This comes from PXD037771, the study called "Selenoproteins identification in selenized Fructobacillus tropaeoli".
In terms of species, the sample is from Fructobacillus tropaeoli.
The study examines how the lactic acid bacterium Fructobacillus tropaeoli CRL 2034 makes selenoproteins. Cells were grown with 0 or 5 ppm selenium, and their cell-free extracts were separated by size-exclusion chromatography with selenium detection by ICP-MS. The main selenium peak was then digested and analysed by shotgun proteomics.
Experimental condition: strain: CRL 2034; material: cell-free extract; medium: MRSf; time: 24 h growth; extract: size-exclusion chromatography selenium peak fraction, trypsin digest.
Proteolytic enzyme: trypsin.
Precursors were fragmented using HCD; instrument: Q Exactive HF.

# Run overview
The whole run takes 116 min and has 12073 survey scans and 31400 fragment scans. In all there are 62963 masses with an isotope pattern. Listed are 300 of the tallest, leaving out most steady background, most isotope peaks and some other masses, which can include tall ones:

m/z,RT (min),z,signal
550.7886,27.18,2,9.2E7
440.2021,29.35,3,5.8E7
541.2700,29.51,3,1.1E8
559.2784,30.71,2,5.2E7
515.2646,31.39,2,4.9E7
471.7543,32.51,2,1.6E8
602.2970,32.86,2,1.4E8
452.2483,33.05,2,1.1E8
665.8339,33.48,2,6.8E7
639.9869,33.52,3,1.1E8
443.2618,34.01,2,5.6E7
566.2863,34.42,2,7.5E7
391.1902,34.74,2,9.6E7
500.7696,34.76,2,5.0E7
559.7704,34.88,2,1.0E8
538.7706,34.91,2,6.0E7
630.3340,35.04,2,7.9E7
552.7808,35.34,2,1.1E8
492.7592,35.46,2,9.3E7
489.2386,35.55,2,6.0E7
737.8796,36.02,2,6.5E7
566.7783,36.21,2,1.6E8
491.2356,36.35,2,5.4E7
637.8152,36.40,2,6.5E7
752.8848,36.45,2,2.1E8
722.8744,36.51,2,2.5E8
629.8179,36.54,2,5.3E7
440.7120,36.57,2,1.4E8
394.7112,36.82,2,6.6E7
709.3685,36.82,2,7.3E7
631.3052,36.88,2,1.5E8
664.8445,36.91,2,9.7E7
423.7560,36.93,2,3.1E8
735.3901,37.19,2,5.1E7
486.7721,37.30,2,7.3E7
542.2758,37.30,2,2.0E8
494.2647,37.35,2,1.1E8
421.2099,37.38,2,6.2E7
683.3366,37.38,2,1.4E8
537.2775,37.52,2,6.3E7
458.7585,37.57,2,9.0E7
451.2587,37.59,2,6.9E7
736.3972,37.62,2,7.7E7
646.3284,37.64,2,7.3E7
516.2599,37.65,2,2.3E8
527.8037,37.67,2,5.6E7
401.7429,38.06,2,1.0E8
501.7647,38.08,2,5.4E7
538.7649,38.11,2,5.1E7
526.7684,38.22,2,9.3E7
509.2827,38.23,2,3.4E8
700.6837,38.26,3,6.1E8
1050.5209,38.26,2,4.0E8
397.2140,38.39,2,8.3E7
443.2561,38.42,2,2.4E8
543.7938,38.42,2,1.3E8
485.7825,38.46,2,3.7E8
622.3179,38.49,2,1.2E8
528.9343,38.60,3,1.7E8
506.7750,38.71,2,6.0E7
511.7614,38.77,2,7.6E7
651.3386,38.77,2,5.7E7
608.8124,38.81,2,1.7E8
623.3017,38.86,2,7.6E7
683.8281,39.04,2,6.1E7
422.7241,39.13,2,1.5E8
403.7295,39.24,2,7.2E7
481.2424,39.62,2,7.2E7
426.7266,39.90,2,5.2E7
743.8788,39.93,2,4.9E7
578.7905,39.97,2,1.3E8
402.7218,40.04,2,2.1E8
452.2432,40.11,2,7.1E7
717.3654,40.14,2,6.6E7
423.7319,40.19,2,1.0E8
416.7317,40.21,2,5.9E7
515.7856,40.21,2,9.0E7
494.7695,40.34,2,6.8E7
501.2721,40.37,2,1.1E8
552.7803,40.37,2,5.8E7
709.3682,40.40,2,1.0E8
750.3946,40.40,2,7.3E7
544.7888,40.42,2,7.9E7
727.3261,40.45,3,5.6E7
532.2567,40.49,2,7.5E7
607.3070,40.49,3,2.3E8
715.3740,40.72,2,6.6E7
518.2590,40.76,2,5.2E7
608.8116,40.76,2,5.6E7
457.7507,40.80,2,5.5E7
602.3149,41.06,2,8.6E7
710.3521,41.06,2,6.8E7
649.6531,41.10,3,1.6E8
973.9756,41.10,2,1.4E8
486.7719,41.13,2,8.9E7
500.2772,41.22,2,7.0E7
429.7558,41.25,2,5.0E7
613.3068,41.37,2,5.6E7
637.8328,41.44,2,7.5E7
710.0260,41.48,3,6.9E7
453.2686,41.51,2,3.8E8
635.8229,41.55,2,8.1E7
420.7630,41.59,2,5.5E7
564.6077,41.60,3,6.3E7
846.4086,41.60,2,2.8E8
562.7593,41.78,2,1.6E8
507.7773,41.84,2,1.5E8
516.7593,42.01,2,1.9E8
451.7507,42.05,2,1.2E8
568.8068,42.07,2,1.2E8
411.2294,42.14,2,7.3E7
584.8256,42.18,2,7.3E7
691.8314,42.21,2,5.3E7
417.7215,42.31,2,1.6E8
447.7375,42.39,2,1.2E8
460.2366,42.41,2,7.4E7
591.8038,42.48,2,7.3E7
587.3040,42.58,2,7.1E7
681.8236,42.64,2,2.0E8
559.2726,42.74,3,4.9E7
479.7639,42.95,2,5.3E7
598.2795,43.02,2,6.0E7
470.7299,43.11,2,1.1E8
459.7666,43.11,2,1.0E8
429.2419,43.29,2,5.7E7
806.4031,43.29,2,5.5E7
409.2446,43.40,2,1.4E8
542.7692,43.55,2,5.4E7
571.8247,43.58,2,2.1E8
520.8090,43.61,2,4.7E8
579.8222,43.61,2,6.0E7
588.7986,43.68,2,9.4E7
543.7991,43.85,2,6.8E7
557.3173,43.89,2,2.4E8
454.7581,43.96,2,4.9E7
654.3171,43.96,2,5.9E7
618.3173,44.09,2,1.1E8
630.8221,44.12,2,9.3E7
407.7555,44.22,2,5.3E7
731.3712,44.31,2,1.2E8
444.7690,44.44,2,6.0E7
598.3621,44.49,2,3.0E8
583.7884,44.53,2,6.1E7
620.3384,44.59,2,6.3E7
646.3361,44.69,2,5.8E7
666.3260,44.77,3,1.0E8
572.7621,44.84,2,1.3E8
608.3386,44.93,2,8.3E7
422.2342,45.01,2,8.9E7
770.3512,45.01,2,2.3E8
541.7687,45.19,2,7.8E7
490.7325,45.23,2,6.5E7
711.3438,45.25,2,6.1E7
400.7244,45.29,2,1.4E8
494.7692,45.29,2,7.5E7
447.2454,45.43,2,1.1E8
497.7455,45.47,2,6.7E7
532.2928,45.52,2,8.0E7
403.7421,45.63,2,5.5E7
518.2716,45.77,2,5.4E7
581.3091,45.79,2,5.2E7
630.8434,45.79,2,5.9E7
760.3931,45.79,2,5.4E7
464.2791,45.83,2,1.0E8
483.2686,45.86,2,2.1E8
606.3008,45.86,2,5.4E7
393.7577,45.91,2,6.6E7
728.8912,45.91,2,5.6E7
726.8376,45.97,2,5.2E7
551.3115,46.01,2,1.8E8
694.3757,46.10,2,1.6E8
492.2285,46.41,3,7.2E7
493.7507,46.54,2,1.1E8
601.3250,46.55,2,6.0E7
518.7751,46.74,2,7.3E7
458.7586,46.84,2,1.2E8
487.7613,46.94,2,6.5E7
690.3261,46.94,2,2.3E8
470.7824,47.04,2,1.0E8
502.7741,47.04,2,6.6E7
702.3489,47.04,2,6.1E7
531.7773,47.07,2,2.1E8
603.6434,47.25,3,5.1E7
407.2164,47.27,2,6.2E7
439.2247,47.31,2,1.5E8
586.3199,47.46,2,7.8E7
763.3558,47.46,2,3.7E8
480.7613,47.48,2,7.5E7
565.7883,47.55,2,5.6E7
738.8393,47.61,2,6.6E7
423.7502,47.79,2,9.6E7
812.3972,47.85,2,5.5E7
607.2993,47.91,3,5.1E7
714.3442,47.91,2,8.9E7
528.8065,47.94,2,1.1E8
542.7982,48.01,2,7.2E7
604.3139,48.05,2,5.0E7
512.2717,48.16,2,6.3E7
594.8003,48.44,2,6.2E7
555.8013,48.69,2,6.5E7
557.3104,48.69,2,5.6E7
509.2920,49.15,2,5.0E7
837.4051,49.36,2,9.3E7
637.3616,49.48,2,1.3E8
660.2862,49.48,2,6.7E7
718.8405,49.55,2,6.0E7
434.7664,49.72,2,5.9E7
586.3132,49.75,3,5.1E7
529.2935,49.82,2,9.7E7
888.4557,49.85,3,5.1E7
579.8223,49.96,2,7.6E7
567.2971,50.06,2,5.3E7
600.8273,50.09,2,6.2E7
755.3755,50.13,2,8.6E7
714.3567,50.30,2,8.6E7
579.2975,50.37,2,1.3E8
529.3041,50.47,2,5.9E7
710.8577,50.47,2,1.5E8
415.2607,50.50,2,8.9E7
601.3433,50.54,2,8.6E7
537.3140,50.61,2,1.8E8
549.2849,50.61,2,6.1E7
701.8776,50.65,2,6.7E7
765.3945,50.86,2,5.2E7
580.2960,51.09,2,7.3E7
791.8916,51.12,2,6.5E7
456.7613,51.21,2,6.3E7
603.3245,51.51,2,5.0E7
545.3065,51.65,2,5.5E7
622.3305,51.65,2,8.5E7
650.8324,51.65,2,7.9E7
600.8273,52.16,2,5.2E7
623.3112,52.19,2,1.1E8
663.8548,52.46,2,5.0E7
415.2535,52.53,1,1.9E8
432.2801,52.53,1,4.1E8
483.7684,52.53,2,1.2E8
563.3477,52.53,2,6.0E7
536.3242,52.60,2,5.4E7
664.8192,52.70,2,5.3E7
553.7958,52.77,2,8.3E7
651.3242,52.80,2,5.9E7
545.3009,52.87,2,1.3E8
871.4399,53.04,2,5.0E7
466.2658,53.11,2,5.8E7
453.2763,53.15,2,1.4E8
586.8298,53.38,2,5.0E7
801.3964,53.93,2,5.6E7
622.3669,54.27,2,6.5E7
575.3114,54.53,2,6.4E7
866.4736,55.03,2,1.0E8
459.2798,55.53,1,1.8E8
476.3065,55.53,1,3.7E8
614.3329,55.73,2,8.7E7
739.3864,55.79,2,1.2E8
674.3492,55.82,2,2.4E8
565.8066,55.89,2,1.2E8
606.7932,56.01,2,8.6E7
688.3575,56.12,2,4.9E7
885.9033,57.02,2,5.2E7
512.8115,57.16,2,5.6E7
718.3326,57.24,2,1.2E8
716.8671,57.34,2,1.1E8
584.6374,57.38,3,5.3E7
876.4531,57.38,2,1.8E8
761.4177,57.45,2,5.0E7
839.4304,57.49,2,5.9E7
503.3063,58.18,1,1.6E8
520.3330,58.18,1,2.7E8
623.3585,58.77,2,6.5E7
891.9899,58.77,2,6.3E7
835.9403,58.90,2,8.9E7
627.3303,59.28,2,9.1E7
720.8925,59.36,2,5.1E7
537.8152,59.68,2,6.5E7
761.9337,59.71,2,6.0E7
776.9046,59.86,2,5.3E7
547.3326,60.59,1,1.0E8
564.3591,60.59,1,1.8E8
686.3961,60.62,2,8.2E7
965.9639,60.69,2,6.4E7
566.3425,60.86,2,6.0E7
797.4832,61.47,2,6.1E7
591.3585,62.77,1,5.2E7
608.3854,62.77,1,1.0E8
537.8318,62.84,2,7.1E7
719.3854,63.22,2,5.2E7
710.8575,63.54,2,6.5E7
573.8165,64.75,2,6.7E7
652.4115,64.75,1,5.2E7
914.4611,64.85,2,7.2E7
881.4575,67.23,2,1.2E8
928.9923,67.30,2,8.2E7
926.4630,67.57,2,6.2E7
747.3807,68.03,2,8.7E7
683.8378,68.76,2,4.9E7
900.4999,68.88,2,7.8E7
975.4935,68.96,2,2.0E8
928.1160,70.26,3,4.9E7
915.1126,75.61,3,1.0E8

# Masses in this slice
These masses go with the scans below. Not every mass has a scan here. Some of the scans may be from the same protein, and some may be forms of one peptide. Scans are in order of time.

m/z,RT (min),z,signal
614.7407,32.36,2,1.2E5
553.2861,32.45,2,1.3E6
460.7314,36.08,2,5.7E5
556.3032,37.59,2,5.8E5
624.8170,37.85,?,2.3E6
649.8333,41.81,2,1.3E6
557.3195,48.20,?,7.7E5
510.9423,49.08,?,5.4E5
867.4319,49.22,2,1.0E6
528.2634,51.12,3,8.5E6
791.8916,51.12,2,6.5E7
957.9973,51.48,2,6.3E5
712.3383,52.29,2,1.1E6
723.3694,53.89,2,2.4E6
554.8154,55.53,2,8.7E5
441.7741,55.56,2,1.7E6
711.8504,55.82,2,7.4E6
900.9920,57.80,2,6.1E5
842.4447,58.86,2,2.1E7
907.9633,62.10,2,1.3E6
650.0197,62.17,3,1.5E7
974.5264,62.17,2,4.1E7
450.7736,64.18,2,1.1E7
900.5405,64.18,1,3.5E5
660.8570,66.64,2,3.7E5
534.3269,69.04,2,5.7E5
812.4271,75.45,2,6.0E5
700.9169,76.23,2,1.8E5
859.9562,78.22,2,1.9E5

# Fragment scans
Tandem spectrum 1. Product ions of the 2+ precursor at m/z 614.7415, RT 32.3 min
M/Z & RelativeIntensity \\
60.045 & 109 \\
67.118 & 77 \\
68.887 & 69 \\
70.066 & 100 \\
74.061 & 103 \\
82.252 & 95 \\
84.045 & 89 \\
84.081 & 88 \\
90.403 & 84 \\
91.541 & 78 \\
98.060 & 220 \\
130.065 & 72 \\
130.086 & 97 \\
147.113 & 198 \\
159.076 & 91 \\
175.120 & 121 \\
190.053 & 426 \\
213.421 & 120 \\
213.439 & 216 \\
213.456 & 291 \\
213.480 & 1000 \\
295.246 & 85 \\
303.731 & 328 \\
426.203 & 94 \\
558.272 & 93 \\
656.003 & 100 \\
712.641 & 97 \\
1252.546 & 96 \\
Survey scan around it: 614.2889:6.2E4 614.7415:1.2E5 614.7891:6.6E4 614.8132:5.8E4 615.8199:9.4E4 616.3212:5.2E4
Annotated peaks: no assignments
Peptide call: unassigned

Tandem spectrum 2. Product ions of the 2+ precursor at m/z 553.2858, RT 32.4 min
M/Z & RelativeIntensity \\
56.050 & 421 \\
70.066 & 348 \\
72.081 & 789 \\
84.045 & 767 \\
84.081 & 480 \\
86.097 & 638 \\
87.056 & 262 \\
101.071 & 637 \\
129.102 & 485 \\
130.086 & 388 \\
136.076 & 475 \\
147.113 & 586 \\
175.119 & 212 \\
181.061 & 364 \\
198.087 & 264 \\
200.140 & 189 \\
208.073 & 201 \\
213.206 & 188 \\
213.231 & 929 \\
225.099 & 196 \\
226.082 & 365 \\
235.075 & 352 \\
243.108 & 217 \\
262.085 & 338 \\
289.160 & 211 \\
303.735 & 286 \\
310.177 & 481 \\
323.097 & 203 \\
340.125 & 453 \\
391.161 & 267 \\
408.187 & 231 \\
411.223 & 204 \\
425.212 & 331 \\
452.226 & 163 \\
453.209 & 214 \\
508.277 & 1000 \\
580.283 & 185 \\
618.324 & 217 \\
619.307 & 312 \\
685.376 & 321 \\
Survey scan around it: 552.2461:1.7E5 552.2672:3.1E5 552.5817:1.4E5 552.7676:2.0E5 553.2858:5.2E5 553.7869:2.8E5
Annotated peaks:
70.066 imm. P
84.045 imm. Q-NH3
84.081 imm. K-NH3
86.097 imm. L/I
87.056 imm. N
101.071 a(1)+
129.102 y(1)-H2O+
130.086 y(1)-NH3+
136.076 imm. Y
147.113 y(1)+
225.099 b(2)-H2O+
226.082 b(2)-NH3+
243.108 b(2)+
310.177 y(2)+
340.125 b(3)-NH3+
411.223 y(3)+
452.226 b(4)-H2O+
453.209 b(4)-NH3+
508.277 y(4)+
580.283 b(5)-H2O+
618.324 y(5)-H2O+
619.307 y(5)-NH3+
Peptide call: QNNIQPTYK
Confidence: 99%
Other possibilities: none

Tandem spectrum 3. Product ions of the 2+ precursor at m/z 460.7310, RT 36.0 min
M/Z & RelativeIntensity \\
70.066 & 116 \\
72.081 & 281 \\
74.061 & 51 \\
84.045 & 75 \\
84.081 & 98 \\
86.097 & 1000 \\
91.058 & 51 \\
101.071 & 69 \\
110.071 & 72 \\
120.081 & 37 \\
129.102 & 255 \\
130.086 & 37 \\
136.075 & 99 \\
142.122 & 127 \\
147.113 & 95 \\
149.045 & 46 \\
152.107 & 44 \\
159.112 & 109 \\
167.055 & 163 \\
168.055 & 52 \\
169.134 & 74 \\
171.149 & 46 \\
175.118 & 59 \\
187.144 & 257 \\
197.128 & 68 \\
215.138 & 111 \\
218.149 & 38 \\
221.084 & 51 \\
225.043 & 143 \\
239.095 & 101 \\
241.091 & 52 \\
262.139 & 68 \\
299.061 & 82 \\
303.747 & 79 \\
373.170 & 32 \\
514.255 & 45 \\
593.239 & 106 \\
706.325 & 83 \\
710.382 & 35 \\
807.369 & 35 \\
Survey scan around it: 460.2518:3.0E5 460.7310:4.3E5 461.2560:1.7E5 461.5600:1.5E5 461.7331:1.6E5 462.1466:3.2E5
Annotated peaks:
74.061 imm. T
84.045 imm. E-H2O
84.081 imm. K-NH3
86.097 imm. L/I
129.102 y(1)-H2O+
130.086 y(1)-NH3+
147.113 y(1)+
187.144 a(2)+
197.128 b(2)-H2O+
215.138 b(2)+
262.139 y(2)+
373.170 y(3)-H2O+
593.239 y(5)+
706.325 y(6)+
807.369 y(7)+
Peptide call: LTLSDEDK
Confidence: 99%
Other possibilities: none

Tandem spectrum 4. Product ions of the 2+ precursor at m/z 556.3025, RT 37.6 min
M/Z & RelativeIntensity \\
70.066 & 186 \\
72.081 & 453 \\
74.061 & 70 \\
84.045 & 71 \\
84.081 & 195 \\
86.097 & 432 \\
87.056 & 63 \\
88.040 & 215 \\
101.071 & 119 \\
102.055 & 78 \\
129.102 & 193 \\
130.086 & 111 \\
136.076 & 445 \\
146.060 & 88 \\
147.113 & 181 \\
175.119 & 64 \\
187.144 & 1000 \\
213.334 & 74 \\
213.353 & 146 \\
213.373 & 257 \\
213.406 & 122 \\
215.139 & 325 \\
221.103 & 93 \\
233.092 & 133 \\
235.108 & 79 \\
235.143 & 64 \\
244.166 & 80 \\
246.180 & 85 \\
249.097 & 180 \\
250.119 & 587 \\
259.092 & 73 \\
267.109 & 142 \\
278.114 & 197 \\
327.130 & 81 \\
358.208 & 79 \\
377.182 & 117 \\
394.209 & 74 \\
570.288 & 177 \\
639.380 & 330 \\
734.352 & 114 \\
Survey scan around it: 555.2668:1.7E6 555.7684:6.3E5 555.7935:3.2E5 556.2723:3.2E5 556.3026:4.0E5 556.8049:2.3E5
Annotated peaks:
70.066 imm. P
72.081 imm. V
74.061 a(1)+
84.045 imm. E-H2O
84.081 imm. K-NH3
86.097 imm. L/I
101.071 imm. Q
102.055 imm. E
129.102 y(1)-H2O+
130.086 y(1)-NH3+
147.113 y(1)+
187.144 a(2)+
215.139 b(2)+
246.180 y(2)+
259.092 internal EE
394.209 internal PPAQ
639.380 y(6)+
Peptide call: TLEEPPAQVK
Confidence: 90%
Other possibilities: none

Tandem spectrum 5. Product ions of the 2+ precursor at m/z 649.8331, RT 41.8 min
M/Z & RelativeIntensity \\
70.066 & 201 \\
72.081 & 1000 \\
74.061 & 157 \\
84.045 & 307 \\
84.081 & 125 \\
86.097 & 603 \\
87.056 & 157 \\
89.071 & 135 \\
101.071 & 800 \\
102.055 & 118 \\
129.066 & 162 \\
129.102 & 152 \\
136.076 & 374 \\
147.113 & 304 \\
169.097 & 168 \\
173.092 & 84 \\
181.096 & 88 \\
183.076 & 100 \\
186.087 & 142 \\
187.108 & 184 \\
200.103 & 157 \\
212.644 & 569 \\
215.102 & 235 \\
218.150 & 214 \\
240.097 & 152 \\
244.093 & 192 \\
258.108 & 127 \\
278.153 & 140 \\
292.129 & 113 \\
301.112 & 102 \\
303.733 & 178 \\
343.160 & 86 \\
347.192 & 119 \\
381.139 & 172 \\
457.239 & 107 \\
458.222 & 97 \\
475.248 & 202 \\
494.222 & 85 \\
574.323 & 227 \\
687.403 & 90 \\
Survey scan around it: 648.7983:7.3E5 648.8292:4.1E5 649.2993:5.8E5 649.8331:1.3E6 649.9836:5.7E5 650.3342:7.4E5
Annotated peaks:
70.066 imm. P
72.081 imm. V
84.045 imm. E-H2O
84.081 imm. K-NH3
86.097 imm. L/I
101.071 imm. Q
102.055 imm. E
129.102 y(1)-H2O+
147.113 y(1)+
186.087 internal QG
187.108 a(2)+
215.102 b(2)+
218.150 y(2)+
240.097 internal QE-H2O
244.093 internal DQ
258.108 internal QE
301.112 internal DQG
343.160 b(3)+
347.192 y(3)+
457.239 y(4)-H2O+
458.222 y(4)-NH3+
475.248 y(4)+
574.323 y(5)+
687.403 y(6)+
Peptide call: VDQGPDLVQEAK
Confidence: 99%
Other possibilities: none

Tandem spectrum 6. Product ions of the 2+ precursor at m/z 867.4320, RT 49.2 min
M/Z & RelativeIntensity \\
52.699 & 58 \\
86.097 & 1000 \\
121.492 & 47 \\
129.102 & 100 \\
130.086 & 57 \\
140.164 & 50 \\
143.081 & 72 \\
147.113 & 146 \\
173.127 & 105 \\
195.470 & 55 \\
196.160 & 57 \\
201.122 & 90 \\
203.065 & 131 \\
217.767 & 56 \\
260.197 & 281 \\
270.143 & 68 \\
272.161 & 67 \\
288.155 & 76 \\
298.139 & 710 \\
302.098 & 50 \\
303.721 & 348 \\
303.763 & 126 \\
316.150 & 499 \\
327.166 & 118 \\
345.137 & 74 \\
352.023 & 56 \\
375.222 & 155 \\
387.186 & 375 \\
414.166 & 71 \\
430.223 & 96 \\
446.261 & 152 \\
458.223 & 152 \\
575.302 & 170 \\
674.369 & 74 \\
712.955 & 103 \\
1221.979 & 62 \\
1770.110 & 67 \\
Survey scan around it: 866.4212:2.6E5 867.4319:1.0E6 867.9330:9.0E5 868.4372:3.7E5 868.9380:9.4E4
Annotated peaks:
86.097 imm. L/I
129.102 y(1)-H2O+
130.086 y(1)-NH3+
143.081 internal AA
147.113 y(1)+
173.127 internal SL-CO
201.122 internal SL
203.065 b(2)+
260.197 y(2)+
272.161 internal SLA
288.155 a(3)+
298.139 b(3)-H2O+
316.150 b(3)+
375.222 y(3)+
387.186 b(4)+
446.261 y(4)+
458.223 b(5)+
575.302 y(5)+
674.369 y(6)+
Peptide call: DSLAASNQSSVVEADLK
Confidence: 99%
Other possibilities: none

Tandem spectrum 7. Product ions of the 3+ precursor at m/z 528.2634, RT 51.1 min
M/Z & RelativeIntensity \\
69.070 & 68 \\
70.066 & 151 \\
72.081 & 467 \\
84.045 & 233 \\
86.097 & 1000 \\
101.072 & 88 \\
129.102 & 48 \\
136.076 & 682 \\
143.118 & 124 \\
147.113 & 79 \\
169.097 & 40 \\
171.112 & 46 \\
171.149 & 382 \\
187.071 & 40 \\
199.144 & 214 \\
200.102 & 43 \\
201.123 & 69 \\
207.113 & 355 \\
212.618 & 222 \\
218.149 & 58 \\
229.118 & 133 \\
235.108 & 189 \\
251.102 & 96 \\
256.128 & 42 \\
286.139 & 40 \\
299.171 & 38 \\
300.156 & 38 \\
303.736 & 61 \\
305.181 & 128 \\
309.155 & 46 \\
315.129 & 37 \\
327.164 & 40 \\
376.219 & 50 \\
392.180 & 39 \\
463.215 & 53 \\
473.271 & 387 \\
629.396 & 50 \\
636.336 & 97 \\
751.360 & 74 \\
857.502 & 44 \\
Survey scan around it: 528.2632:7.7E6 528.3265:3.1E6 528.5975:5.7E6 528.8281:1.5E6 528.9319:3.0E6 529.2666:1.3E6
Annotated peaks:
70.066 imm. P
84.045 imm. Q-NH3
86.097 imm. L/I
101.072 imm. Q
129.102 y(1)-H2O+
136.076 imm. Y
143.118 internal GI-CO
147.113 y(1)+
169.097 internal PA
171.112 internal GI
187.071 internal DA
200.102 internal AQ
201.123 y(2)-NH3+
207.113 a(2)+
218.149 y(2)+
229.118 internal LD
235.108 b(2)+
256.128 internal PAS
286.139 internal GID
299.171 internal QGI
300.156 internal LDA
305.181 y(3)+
315.129 internal DAQ
327.164 internal PASA
376.219 y(4)+
392.180 internal YLD
463.215 b(4)+
473.271 y(5)+
636.336 y(6)+
751.360 y(7)+
Peptide call: AYLDAQGIDYPASAK
Confidence: 99%
Other possibilities: none

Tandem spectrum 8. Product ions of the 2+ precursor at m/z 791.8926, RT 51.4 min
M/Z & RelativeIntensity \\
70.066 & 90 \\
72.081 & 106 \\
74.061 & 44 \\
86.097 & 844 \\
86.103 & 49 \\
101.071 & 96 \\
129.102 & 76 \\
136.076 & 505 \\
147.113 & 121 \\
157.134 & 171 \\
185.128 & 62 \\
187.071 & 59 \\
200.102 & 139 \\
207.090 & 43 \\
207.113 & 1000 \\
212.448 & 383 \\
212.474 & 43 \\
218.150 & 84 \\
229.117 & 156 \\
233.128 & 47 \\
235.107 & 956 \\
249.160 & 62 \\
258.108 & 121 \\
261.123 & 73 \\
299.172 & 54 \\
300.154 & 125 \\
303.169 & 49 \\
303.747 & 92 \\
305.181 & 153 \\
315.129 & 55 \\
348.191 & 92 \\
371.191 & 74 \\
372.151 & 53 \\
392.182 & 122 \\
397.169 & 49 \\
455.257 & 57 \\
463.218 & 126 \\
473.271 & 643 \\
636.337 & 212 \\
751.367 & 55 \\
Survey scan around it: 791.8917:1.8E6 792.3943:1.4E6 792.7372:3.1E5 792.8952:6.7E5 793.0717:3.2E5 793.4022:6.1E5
The same neutral mass as scan 7, in a different charge state and at about the same time. The peaks in common include scan 7's b(2)+, b(4)+, y(1)+, y(2)+, y(3)+, y(5)+, y(6)+ and y(7)+.
Annotated peaks:
70.066 imm. P
86.097 imm. L/I
101.071 imm. Q
129.102 y(1)-H2O+
136.076 imm. Y
147.113 y(1)+
187.071 internal DA
200.102 internal AQ
207.113 a(2)+
218.150 y(2)+
229.117 internal LD
233.128 internal YP-CO
235.107 b(2)+
261.123 internal YP
299.172 internal QGI
300.154 internal LDA
305.181 y(3)+
315.129 internal DAQ
348.191 b(3)+
372.151 internal DAQG
392.182 internal YLD
455.257 y(5)-H2O+
463.218 b(4)+
473.271 y(5)+
636.337 y(6)+
751.367 y(7)+
Peptide call: AYLDAQGIDYPASAK
Confidence: 99%
Other possibilities: none

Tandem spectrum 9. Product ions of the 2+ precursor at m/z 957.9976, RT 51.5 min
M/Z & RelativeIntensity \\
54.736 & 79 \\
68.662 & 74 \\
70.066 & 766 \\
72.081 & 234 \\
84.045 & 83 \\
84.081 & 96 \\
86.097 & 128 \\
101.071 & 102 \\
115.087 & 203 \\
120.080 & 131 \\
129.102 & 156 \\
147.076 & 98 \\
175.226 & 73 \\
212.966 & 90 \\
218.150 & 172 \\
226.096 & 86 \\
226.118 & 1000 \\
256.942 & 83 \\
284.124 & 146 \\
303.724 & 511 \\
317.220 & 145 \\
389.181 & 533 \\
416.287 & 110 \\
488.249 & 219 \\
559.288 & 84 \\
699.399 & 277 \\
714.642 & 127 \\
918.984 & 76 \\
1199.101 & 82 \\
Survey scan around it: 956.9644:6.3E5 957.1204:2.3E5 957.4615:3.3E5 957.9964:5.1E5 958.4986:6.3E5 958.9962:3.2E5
Annotated peaks: no assignments
Peptide call: no peptide assigned

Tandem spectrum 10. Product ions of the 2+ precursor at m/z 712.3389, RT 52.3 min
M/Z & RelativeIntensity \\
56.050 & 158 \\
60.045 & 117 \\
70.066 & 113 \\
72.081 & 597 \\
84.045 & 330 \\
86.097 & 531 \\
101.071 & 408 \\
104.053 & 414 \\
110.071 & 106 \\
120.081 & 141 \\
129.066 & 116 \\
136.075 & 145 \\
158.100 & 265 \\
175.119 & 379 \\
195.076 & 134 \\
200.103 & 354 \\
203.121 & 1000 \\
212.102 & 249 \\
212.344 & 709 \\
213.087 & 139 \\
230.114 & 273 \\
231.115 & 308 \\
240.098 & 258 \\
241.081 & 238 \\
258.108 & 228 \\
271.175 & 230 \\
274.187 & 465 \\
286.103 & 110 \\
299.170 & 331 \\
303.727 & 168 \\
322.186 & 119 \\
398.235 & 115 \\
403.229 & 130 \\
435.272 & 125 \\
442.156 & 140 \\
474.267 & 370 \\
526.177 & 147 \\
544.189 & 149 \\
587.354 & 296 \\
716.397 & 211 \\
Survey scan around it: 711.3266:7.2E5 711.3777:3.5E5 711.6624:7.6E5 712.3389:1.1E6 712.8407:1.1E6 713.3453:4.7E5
Annotated peaks:
60.045 imm. S
72.081 imm. V
84.045 imm. E-H2O
86.097 imm. L/I
101.071 a(1)+
120.081 imm. F
175.119 y(1)+
230.114 a(2)+
240.098 b(2)-H2O+
241.081 b(2)-NH3+
258.108 b(2)+
274.187 y(2)+
403.229 y(3)+
442.156 b(4)-H2O+
474.267 y(4)+
544.189 b(5)-NH3+
587.354 y(5)+
716.397 y(6)+
Peptide call: QESDTFELAEVR
Confidence: 99%
Other possibilities: none

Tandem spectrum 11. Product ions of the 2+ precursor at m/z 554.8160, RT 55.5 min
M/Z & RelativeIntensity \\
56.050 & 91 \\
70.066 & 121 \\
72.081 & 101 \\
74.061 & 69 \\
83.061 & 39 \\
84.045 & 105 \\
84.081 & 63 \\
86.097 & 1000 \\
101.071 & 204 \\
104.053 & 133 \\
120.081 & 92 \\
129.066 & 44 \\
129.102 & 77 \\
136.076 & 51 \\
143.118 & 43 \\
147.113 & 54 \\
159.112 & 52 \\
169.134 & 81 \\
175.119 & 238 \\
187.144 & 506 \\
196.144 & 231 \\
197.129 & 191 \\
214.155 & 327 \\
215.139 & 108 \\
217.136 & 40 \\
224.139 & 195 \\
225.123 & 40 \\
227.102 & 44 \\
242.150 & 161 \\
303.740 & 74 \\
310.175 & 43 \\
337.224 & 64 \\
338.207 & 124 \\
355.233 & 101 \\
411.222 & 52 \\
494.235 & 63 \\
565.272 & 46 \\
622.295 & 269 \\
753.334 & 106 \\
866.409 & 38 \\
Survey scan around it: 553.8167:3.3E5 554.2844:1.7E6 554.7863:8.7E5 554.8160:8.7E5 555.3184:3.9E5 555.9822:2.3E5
Annotated peaks: no assignments
Peptide call: unassigned
Some peaks fit a peptide that may have been co-isolated: QLLMGAGFDR (2+), giving y(1)+ 175.119, b(2)+ 242.150, b(3)+ 355.233, y(4)+ 494.235, y(5)+ 565.272, y(6)+ 622.295, y(7)+ 753.334

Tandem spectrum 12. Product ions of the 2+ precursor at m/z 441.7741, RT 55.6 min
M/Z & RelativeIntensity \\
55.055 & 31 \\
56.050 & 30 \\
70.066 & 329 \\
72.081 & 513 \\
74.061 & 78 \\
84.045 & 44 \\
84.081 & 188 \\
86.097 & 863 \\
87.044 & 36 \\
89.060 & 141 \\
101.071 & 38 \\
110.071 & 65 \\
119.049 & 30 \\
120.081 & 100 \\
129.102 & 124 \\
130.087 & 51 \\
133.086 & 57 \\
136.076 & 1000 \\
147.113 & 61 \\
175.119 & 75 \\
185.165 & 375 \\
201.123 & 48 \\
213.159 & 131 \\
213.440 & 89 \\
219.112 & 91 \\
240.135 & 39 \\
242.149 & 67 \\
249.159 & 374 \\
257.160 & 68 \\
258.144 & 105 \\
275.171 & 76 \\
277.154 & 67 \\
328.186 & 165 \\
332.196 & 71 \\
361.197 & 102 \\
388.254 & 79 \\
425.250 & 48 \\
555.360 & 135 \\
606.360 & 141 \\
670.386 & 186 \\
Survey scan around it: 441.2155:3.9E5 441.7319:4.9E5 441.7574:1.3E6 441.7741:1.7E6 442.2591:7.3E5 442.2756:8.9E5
Annotated peaks:
70.066 imm. P
72.081 imm. V
86.097 imm. L/I
175.119 y(1)+
185.165 a(2)+
213.159 b(2)+
328.186 b(3)+
425.250 y(4)-NH3+
555.360 y(5)+
670.386 y(6)+
Peptide call: VLDIPLGR
Confidence: 90%
Other possibilities: none

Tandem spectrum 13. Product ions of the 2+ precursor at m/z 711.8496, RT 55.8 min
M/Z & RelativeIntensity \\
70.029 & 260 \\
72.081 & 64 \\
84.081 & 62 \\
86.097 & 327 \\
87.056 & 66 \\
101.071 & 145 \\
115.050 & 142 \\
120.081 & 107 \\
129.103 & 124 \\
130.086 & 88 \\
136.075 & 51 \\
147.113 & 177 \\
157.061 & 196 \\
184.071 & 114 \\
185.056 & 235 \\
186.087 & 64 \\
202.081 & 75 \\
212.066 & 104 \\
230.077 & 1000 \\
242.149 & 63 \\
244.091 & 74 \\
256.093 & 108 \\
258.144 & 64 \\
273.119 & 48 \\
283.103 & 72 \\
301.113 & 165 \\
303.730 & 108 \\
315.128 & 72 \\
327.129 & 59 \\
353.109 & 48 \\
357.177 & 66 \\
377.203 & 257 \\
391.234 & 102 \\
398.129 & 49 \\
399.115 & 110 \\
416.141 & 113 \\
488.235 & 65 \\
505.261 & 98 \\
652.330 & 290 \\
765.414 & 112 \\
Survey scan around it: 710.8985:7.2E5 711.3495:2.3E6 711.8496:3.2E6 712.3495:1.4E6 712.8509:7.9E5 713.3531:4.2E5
Annotated peaks:
84.081 imm. K-NH3
86.097 imm. L/I
87.056 imm. N
120.081 imm. F
129.103 y(1)-H2O+
130.086 y(1)-NH3+
136.075 imm. Y
147.113 y(1)+
185.056 b(2)-H2O+
256.093 b(3)-H2O+
273.119 internal SAN
391.234 y(3)+
Peptide call: DSANYAPIEAPFK
Confidence: 60%
Other possibilities: another sequence or form (40%)

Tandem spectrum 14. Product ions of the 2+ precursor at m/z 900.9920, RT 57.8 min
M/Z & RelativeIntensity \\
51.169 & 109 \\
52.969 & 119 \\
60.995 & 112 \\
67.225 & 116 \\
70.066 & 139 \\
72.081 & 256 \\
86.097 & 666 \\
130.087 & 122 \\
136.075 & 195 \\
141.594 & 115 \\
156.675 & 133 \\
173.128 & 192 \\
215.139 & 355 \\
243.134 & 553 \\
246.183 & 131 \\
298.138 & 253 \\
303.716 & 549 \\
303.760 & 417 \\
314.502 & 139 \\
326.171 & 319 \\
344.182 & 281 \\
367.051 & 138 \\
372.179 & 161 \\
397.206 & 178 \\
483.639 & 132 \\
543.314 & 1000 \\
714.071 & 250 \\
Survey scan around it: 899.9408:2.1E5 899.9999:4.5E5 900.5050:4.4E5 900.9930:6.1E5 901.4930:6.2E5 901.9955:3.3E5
Annotated peaks:
70.066 imm. P
72.081 imm. V
86.097 imm. L/I
130.087 y(1)-NH3+
136.075 imm. Y
215.139 a(2)+
243.134 b(2)+
246.183 y(2)+
298.138 internal PAE
326.171 b(3)-H2O+
344.182 b(3)+
397.206 internal VPAE
543.314 y(5)+
Peptide call: IETVGTYNPIAVPAEVK
Confidence: 70%
Other possibilities: another sequence or form (30%)

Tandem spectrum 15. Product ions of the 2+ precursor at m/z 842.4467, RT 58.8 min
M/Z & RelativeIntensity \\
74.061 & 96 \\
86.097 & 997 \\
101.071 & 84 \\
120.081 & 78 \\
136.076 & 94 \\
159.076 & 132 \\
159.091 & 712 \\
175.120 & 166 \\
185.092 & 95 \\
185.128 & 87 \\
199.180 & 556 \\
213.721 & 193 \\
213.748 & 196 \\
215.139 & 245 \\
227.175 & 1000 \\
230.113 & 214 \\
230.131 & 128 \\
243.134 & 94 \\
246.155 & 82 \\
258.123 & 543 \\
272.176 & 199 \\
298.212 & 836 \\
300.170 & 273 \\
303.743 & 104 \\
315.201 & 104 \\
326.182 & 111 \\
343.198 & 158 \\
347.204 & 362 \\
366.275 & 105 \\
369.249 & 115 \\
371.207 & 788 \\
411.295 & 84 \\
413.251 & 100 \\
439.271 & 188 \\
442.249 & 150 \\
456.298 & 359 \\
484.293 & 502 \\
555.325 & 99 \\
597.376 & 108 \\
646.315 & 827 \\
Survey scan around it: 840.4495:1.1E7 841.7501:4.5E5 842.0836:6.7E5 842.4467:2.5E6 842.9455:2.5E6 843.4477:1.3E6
Annotated peaks:
74.061 imm. T
86.097 imm. L/I
101.071 imm. Q
159.091 imm. W
175.120 y(1)+
185.092 internal PS
185.128 internal LA
199.180 a(2)+
227.175 b(2)+
246.155 y(2)+
258.123 internal AW
272.176 internal WL-CO
298.212 b(3)+
300.170 internal WL
347.204 y(3)+
371.207 internal LAW
456.298 a(4)+
484.293 b(4)+
597.376 b(5)+
646.315 y(6)+
Peptide call: ILAWLANGAQPSDTAR
Confidence: 99%
Other possibilities: none

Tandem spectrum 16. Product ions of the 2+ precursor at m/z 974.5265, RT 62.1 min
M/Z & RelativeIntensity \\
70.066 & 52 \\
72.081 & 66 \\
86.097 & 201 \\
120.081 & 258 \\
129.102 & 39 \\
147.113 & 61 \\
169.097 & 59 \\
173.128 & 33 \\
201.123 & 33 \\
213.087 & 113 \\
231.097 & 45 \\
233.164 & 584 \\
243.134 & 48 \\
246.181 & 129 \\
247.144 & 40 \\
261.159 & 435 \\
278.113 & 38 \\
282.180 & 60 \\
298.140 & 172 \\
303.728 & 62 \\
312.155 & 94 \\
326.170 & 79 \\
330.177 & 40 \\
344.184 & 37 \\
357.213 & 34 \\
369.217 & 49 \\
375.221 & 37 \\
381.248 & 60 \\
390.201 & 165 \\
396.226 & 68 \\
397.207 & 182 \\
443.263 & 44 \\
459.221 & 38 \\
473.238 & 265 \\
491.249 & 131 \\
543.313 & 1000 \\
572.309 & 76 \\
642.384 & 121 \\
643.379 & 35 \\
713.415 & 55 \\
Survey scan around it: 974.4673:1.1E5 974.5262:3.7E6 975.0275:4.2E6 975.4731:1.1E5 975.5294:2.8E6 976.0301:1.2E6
Annotated peaks:
70.066 imm. P
72.081 imm. V
86.097 imm. L/I
120.081 imm. F
129.102 y(1)-H2O+
147.113 y(1)+
169.097 internal PA
173.128 internal TV-CO
201.123 internal TV
213.087 internal ET-H2O
231.097 internal ET
233.164 a(2)+
243.134 internal IE
246.181 y(2)+
261.159 b(2)+
278.113 internal YN
282.180 internal PIA
298.140 internal PAE
326.170 internal IET-H2O
344.184 internal IET
357.213 y(3)-H2O+
375.221 y(3)+
381.248 internal PIAV
390.201 b(3)+
396.226 internal NPIA
397.207 internal VPAE
473.238 b(4)-H2O+
491.249 b(4)+
543.313 y(5)+
572.309 b(5)-H2O+
642.384 y(6)+
713.415 y(7)+
Peptide call: FIETVGTYNPIAVPAEVK
Confidence: 99%
Other possibilities: none

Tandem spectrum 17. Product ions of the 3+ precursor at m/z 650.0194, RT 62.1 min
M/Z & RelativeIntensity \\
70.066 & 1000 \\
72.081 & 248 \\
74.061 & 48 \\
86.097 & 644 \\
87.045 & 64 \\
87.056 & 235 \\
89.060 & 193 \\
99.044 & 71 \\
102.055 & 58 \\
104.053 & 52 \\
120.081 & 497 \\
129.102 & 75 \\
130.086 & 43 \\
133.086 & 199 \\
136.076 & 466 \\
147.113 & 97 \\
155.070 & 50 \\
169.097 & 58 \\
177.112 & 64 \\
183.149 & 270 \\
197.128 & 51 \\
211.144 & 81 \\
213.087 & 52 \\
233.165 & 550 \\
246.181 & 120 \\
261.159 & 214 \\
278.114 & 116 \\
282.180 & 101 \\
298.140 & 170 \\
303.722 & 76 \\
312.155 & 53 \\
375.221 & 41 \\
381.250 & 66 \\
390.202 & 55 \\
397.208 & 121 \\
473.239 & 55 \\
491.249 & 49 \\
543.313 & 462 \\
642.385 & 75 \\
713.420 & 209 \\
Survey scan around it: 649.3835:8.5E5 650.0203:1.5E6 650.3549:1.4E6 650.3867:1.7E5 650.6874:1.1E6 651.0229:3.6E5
Same neutral mass as scan 16, at another charge and at about the same time. Recurring here: scan 16's b(3)+, b(4)+, y(1)+, y(2)+, y(3)+, y(5)+, y(6)+ and y(7)+.
Annotated peaks:
70.066 imm. P
72.081 imm. V
74.061 y(1)++
86.097 imm. L/I
87.056 imm. N
102.055 imm. E
120.081 imm. F
129.102 y(1)-H2O+
130.086 y(1)-NH3+
136.076 imm. Y
147.113 y(1)+
169.097 internal PA
183.149 internal PI-CO
197.128 internal VP
211.144 internal PI
233.165 a(2)+
246.181 y(2)+
261.159 b(2)+
278.114 internal YN
282.180 internal PIA
298.140 internal PAE
375.221 y(3)+
381.250 internal PIAV
390.202 b(3)+
397.208 internal VPAE
473.239 b(4)-H2O+
491.249 b(4)+
543.313 y(5)+
642.385 y(6)+
713.420 y(7)+
Peptide call: FIETVGTYNPIAVPAEVK
Confidence: 99%
Other possibilities: none

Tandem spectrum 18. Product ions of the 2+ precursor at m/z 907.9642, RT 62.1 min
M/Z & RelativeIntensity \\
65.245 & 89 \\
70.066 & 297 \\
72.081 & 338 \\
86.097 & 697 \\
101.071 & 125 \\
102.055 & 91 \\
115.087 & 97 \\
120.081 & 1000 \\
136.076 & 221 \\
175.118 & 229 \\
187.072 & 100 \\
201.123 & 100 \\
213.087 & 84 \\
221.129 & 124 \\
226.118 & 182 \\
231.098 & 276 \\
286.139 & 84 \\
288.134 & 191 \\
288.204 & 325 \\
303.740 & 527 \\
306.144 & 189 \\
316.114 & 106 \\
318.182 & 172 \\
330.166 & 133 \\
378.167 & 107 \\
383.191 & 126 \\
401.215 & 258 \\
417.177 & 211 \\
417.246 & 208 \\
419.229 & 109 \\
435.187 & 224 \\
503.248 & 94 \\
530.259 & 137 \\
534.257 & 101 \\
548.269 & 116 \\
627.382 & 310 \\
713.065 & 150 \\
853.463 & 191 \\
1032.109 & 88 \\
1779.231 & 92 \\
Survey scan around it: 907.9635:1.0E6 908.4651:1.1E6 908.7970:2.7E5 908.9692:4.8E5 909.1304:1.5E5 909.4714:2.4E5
Annotated peaks:
70.066 imm. P
72.081 imm. V
86.097 imm. L/I
102.055 imm. E
120.081 imm. F
175.118 y(1)+
187.072 internal GE
213.087 internal TE-H2O
231.098 internal TE
286.139 internal EVG
288.134 internal GFT-H2O
288.204 y(2)+
306.144 internal GFT
316.114 internal GEE
318.182 b(3)+
330.166 internal TEV
378.167 internal FTE
401.215 b(4)-H2O+
417.246 y(3)+
419.229 b(4)+
435.187 internal GFTE
530.259 b(5)-H2O+
548.269 b(5)+
627.382 y(5)+
853.463 y(7)+
Peptide call: LGFTEVGEEPEPIELR
Confidence: 99%
Other possibilities: none

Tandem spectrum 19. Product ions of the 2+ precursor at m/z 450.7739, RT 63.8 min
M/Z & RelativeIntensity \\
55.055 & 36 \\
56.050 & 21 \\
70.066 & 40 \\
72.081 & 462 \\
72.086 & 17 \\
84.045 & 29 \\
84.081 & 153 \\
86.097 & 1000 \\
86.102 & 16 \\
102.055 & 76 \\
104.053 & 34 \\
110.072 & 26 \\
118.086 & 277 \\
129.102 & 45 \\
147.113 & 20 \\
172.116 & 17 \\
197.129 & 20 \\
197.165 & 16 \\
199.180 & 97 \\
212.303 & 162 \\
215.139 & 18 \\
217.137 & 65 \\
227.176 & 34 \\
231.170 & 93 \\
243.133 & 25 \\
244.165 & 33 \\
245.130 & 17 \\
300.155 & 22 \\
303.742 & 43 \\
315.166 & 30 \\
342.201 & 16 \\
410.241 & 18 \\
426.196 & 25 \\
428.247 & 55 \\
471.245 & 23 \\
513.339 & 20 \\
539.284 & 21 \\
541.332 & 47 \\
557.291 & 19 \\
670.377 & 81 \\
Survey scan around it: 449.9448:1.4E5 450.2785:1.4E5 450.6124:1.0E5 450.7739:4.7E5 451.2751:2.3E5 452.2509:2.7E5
Annotated peaks:
72.081 imm. V
84.045 imm. E-H2O
84.081 imm. K-NH3
86.097 imm. L/I
102.055 imm. E
118.086 y(1)+
199.180 internal LL-CO
215.139 internal LE-CO
227.176 internal LL
231.170 y(2)+
243.133 internal LE
300.155 internal ADL
315.166 b(3)+
342.201 y(3)-H2O+
410.241 b(4)-H2O+
428.247 b(4)+
471.245 internal DLLE
513.339 a(5)+
541.332 b(5)+
670.377 b(6)+
Peptide call: KADLLELV
Confidence: 99%
Other possibilities: none

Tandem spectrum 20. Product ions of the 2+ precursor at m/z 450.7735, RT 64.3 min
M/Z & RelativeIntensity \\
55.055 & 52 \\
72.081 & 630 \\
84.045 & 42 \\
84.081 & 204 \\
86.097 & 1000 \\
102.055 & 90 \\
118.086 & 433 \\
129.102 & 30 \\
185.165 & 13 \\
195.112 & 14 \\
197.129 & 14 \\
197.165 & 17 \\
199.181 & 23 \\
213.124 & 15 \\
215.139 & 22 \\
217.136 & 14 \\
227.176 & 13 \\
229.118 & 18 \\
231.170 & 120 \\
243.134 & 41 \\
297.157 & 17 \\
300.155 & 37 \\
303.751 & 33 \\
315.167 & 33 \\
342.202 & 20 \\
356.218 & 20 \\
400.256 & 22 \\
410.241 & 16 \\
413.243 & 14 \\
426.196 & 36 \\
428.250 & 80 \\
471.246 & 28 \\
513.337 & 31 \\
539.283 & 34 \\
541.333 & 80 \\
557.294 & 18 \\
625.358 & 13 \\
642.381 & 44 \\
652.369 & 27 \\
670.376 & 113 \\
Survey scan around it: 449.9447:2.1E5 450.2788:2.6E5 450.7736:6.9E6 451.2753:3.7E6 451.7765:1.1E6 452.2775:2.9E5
The same precursor as scan 19 and at about the same time. The peaks in common include scan 19's b(3)+, b(4)+, b(5)+, b(6)+, y(1)+ and y(2)+.
Annotated peaks:
72.081 imm. V
84.045 imm. E-H2O
84.081 imm. K-NH3
86.097 imm. L/I
102.055 imm. E
118.086 y(1)+
199.181 internal LL-CO
215.139 internal LE-CO
227.176 internal LL
229.118 internal DL
231.170 y(2)+
243.134 internal LE
297.157 b(3)-H2O+
300.155 internal ADL
315.167 b(3)+
342.202 y(3)-H2O+
356.218 internal LLE
400.256 a(4)+
410.241 b(4)-H2O+
428.250 b(4)+
471.246 internal DLLE
513.337 a(5)+
541.333 b(5)+
642.381 a(6)+
652.369 b(6)-H2O+
670.376 b(6)+
Peptide call: KADLLELV
Confidence: 99%
Other possibilities: none

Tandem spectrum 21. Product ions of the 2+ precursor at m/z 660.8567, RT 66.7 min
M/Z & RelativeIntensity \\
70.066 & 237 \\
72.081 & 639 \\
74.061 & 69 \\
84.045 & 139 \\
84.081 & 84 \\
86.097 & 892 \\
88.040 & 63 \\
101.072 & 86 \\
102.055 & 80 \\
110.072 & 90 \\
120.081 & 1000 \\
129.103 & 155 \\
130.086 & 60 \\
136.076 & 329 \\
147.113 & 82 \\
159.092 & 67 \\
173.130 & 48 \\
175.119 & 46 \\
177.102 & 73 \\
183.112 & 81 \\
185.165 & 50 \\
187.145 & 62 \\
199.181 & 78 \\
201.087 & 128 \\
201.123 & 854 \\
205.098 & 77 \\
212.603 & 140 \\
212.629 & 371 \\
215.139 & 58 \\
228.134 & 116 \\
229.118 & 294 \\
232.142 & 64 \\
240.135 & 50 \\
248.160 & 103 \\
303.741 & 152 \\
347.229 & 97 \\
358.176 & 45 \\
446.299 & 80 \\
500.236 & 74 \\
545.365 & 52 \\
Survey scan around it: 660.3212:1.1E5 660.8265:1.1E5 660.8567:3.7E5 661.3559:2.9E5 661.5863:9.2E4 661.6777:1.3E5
Annotated peaks:
72.081 imm. V
74.061 imm. T
84.081 imm. K-NH3
86.097 imm. L/I
88.040 a(1)+
120.081 imm. F
129.103 y(1)-H2O+
130.086 y(1)-NH3+
147.113 y(1)+
177.102 internal FG-CO
201.123 a(2)+
205.098 internal FG
229.118 b(2)+
248.160 y(2)+
347.229 y(3)+
358.176 b(3)-H2O+
446.299 y(4)+
545.365 y(5)+
Peptide call: DLFGDDLVVVTK
Confidence: 90%
Other possibilities: none

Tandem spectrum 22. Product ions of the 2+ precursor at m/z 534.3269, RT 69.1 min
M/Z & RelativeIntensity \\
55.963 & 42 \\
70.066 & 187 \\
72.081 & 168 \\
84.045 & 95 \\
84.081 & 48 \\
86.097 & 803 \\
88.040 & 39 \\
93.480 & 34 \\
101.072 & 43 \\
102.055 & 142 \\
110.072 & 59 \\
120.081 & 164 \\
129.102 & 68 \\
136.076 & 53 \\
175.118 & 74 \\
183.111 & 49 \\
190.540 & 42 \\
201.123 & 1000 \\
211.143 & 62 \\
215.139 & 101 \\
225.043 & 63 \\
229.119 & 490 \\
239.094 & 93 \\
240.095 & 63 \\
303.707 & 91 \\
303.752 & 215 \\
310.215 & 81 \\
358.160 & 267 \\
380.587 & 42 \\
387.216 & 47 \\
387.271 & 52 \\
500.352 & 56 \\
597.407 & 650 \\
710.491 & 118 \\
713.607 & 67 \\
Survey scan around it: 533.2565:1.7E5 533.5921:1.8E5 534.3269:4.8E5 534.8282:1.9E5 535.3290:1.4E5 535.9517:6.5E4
Annotated peaks:
70.066 imm. P
72.081 imm. V
84.045 imm. E-H2O
86.097 imm. L/I
88.040 a(1)+
102.055 imm. E
175.118 y(1)+
201.123 a(2)+
211.143 internal LP
229.119 b(2)+
358.160 b(3)+
387.271 y(3)+
500.352 y(4)+
597.407 y(5)+
710.491 y(6)+
Peptide call: DLELPLVIR
Confidence: 99%
Other possibilities: none

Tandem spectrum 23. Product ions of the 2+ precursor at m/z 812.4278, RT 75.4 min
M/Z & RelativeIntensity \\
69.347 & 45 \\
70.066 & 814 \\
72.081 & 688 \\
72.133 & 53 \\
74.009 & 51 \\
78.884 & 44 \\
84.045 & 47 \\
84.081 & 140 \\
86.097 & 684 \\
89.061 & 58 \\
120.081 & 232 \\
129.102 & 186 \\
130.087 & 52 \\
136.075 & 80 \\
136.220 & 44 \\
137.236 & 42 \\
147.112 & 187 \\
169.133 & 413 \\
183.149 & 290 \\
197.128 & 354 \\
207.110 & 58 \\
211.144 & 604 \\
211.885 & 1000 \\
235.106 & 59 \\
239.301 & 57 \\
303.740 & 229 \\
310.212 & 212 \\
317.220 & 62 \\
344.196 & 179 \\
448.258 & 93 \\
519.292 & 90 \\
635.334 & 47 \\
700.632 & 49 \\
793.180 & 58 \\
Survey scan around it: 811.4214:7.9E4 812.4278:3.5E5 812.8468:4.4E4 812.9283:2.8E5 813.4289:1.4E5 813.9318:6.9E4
Annotated peaks:
70.066 imm. P
72.081 imm. V
84.045 imm. E-H2O
84.081 imm. K-NH3
86.097 imm. L/I
120.081 imm. F
129.102 y(1)-H2O+
130.087 y(1)-NH3+
147.112 y(1)+
169.133 internal PV-CO
183.149 a(2)+
197.128 internal PV
207.110 internal FS-CO
211.144 b(2)+
235.106 internal FS
310.212 b(3)+
317.220 y(3)+
344.196 internal PVF
448.258 y(4)+
519.292 y(5)+
Peptide call: LPVFSFGDLEAMGIK
Confidence: 90%
Other possibilities: none

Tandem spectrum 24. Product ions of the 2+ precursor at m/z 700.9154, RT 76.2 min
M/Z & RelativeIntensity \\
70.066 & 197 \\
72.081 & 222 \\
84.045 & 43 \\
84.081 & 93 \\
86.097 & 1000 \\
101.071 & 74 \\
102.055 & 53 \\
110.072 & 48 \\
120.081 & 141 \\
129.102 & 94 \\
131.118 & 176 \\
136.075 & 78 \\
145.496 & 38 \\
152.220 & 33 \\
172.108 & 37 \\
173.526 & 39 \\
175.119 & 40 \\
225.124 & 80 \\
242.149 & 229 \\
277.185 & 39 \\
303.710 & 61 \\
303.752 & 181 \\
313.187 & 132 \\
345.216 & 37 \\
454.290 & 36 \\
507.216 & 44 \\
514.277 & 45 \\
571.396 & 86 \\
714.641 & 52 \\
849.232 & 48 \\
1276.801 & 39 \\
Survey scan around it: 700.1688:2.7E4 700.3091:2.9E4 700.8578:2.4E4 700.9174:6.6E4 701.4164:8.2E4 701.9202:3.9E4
Annotated peaks:
84.045 imm. Q-NH3
86.097 imm. L/I
101.071 imm. Q
120.081 imm. F
175.119 y(1)+
225.124 b(2)-NH3+
242.149 b(2)+
313.187 b(3)+
571.396 y(5)+
Peptide call: IQAFAIADLIGLR
Confidence: 50%
Other possibilities: another sequence or form (50%)

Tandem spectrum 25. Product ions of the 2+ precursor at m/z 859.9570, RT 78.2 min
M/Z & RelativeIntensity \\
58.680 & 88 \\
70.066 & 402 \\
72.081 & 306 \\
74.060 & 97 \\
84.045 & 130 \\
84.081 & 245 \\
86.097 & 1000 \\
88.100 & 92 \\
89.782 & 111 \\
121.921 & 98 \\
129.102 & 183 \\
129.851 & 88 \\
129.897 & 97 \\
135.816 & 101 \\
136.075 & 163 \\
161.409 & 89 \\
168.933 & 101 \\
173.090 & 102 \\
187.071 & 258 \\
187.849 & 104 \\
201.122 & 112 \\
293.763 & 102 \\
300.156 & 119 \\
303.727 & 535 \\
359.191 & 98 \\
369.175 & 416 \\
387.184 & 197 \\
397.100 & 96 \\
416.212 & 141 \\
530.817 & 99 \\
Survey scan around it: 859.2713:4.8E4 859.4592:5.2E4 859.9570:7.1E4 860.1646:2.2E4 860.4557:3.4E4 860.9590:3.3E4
Annotated peaks:
70.066 imm. P
72.081 imm. V
84.045 imm. Q-NH3
84.081 imm. K-NH3
86.097 imm. L/I
129.102 y(1)-H2O+
136.075 imm. Y
187.071 b(2)+
201.122 internal LS
300.156 b(3)+
359.191 y(3)+
369.175 b(4)-H2O+
387.184 b(4)+
416.212 y(4)+
Peptide call: DALSILDQVIAYGPDK as its M+1 isotope
Confidence: 80%
Other possibilities: another sequence or form (20%)

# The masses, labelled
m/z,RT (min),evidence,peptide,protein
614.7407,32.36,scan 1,not assigned,-
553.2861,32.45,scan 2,QNNIQPTYK,carbamoyl-phosphate synthase (ammonia) (A0ABN9YN83)
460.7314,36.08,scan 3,LTLSDEDK,DNA-directed DNA polymerase (A0A3F3H4G5)
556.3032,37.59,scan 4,TLEEPPAQVK,DNA-directed DNA polymerase (A0A3F3H4G5)
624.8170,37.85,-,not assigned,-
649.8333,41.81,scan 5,VDQGPDLVQEAK,DNA-directed DNA polymerase (A0A3F3H4G5)
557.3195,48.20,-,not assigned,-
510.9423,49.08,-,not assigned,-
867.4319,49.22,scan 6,DSLAASNQSSVVEADLK,"Acetyltransferase, gnat family (A0A3F3HCF1)"
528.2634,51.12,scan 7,AYLDAQGIDYPASAK,rpsP
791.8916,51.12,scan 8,AYLDAQGIDYPASAK,rpsP
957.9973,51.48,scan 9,not assigned,-
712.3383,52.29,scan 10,QESDTFELAEVR,"Acetyltransferase, gnat family (A0A3F3HCF1)"
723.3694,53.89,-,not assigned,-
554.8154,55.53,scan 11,not assigned,-
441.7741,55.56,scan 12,VLDIPLGR,carbamoyl-phosphate synthase (ammonia) (A0ABN9YN83)
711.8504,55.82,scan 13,DSANYAPIEAPFK (uncertain),"DNA-directed DNA polymerase (A0A3F3H4G5), if the peptide is right"
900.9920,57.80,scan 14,IETVGTYNPIAVPAEVK (uncertain),"rpsP, if the peptide is right"
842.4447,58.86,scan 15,ILAWLANGAQPSDTAR,rpsP
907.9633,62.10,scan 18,LGFTEVGEEPEPIELR,"Acetyltransferase, gnat family (A0A3F3HCF1)"
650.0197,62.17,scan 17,FIETVGTYNPIAVPAEVK,rpsP
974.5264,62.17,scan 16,FIETVGTYNPIAVPAEVK,rpsP
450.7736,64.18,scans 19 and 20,KADLLELV,rpsP
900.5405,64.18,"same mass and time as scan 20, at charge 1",KADLLELV,rpsP
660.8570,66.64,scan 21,DLFGDDLVVVTK,DNA-directed DNA polymerase (A0A3F3H4G5)
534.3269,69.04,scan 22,DLELPLVIR,carbamoyl-phosphate synthase (ammonia) (A0ABN9YN83)
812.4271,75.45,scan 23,LPVFSFGDLEAMGIK,carbamoyl-phosphate synthase (ammonia) (A0ABN9YN83)
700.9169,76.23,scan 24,IQAFAIADLIGLR (uncertain),"carbamoyl-phosphate synthase (ammonia) (A0ABN9YN83), if the peptide is right"
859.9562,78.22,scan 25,DALSILDQVIAYGPDK as its M+1 isotope (uncertain),"DNA-directed DNA polymerase (A0A3F3H4G5), if the peptide is right"

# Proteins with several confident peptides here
- Scans 2, 12, 22 and 23: 4 peptides of carbamoyl-phosphate synthase (ammonia) (R53137_KAKDMLNK_00148, A0ABN9YN83). These scans cover residues 164-172, 361-375, 520-528 and 765-772 of its 844 residues. Scan 24 may belong here too.
- Scans 3, 4, 5 and 21: 4 peptides of DNA-directed DNA polymerase (FTRO_0070810, A0A3F3H4G5). These scans cover residues 129-138, 341-348 and 624-647 of its 653 residues. Scans 13 and 25 may belong here too.
- Scans 6, 10 and 18: 3 peptides of Acetyltransferase, gnat family (FTRO_0013360, A0A3F3HCF1). These scans cover residues 33-61 and 149-164 of its 178 residues.
- Scans 7, 8, 15, 16, 17, 19 and 20: 4 peptides of Small ribosomal subunit protein bS16 (rpsP, A0A3F3HC10). These scans cover residues 33-50, 56-71 and 130-152 of its 152 residues. Scan 14 may belong here too.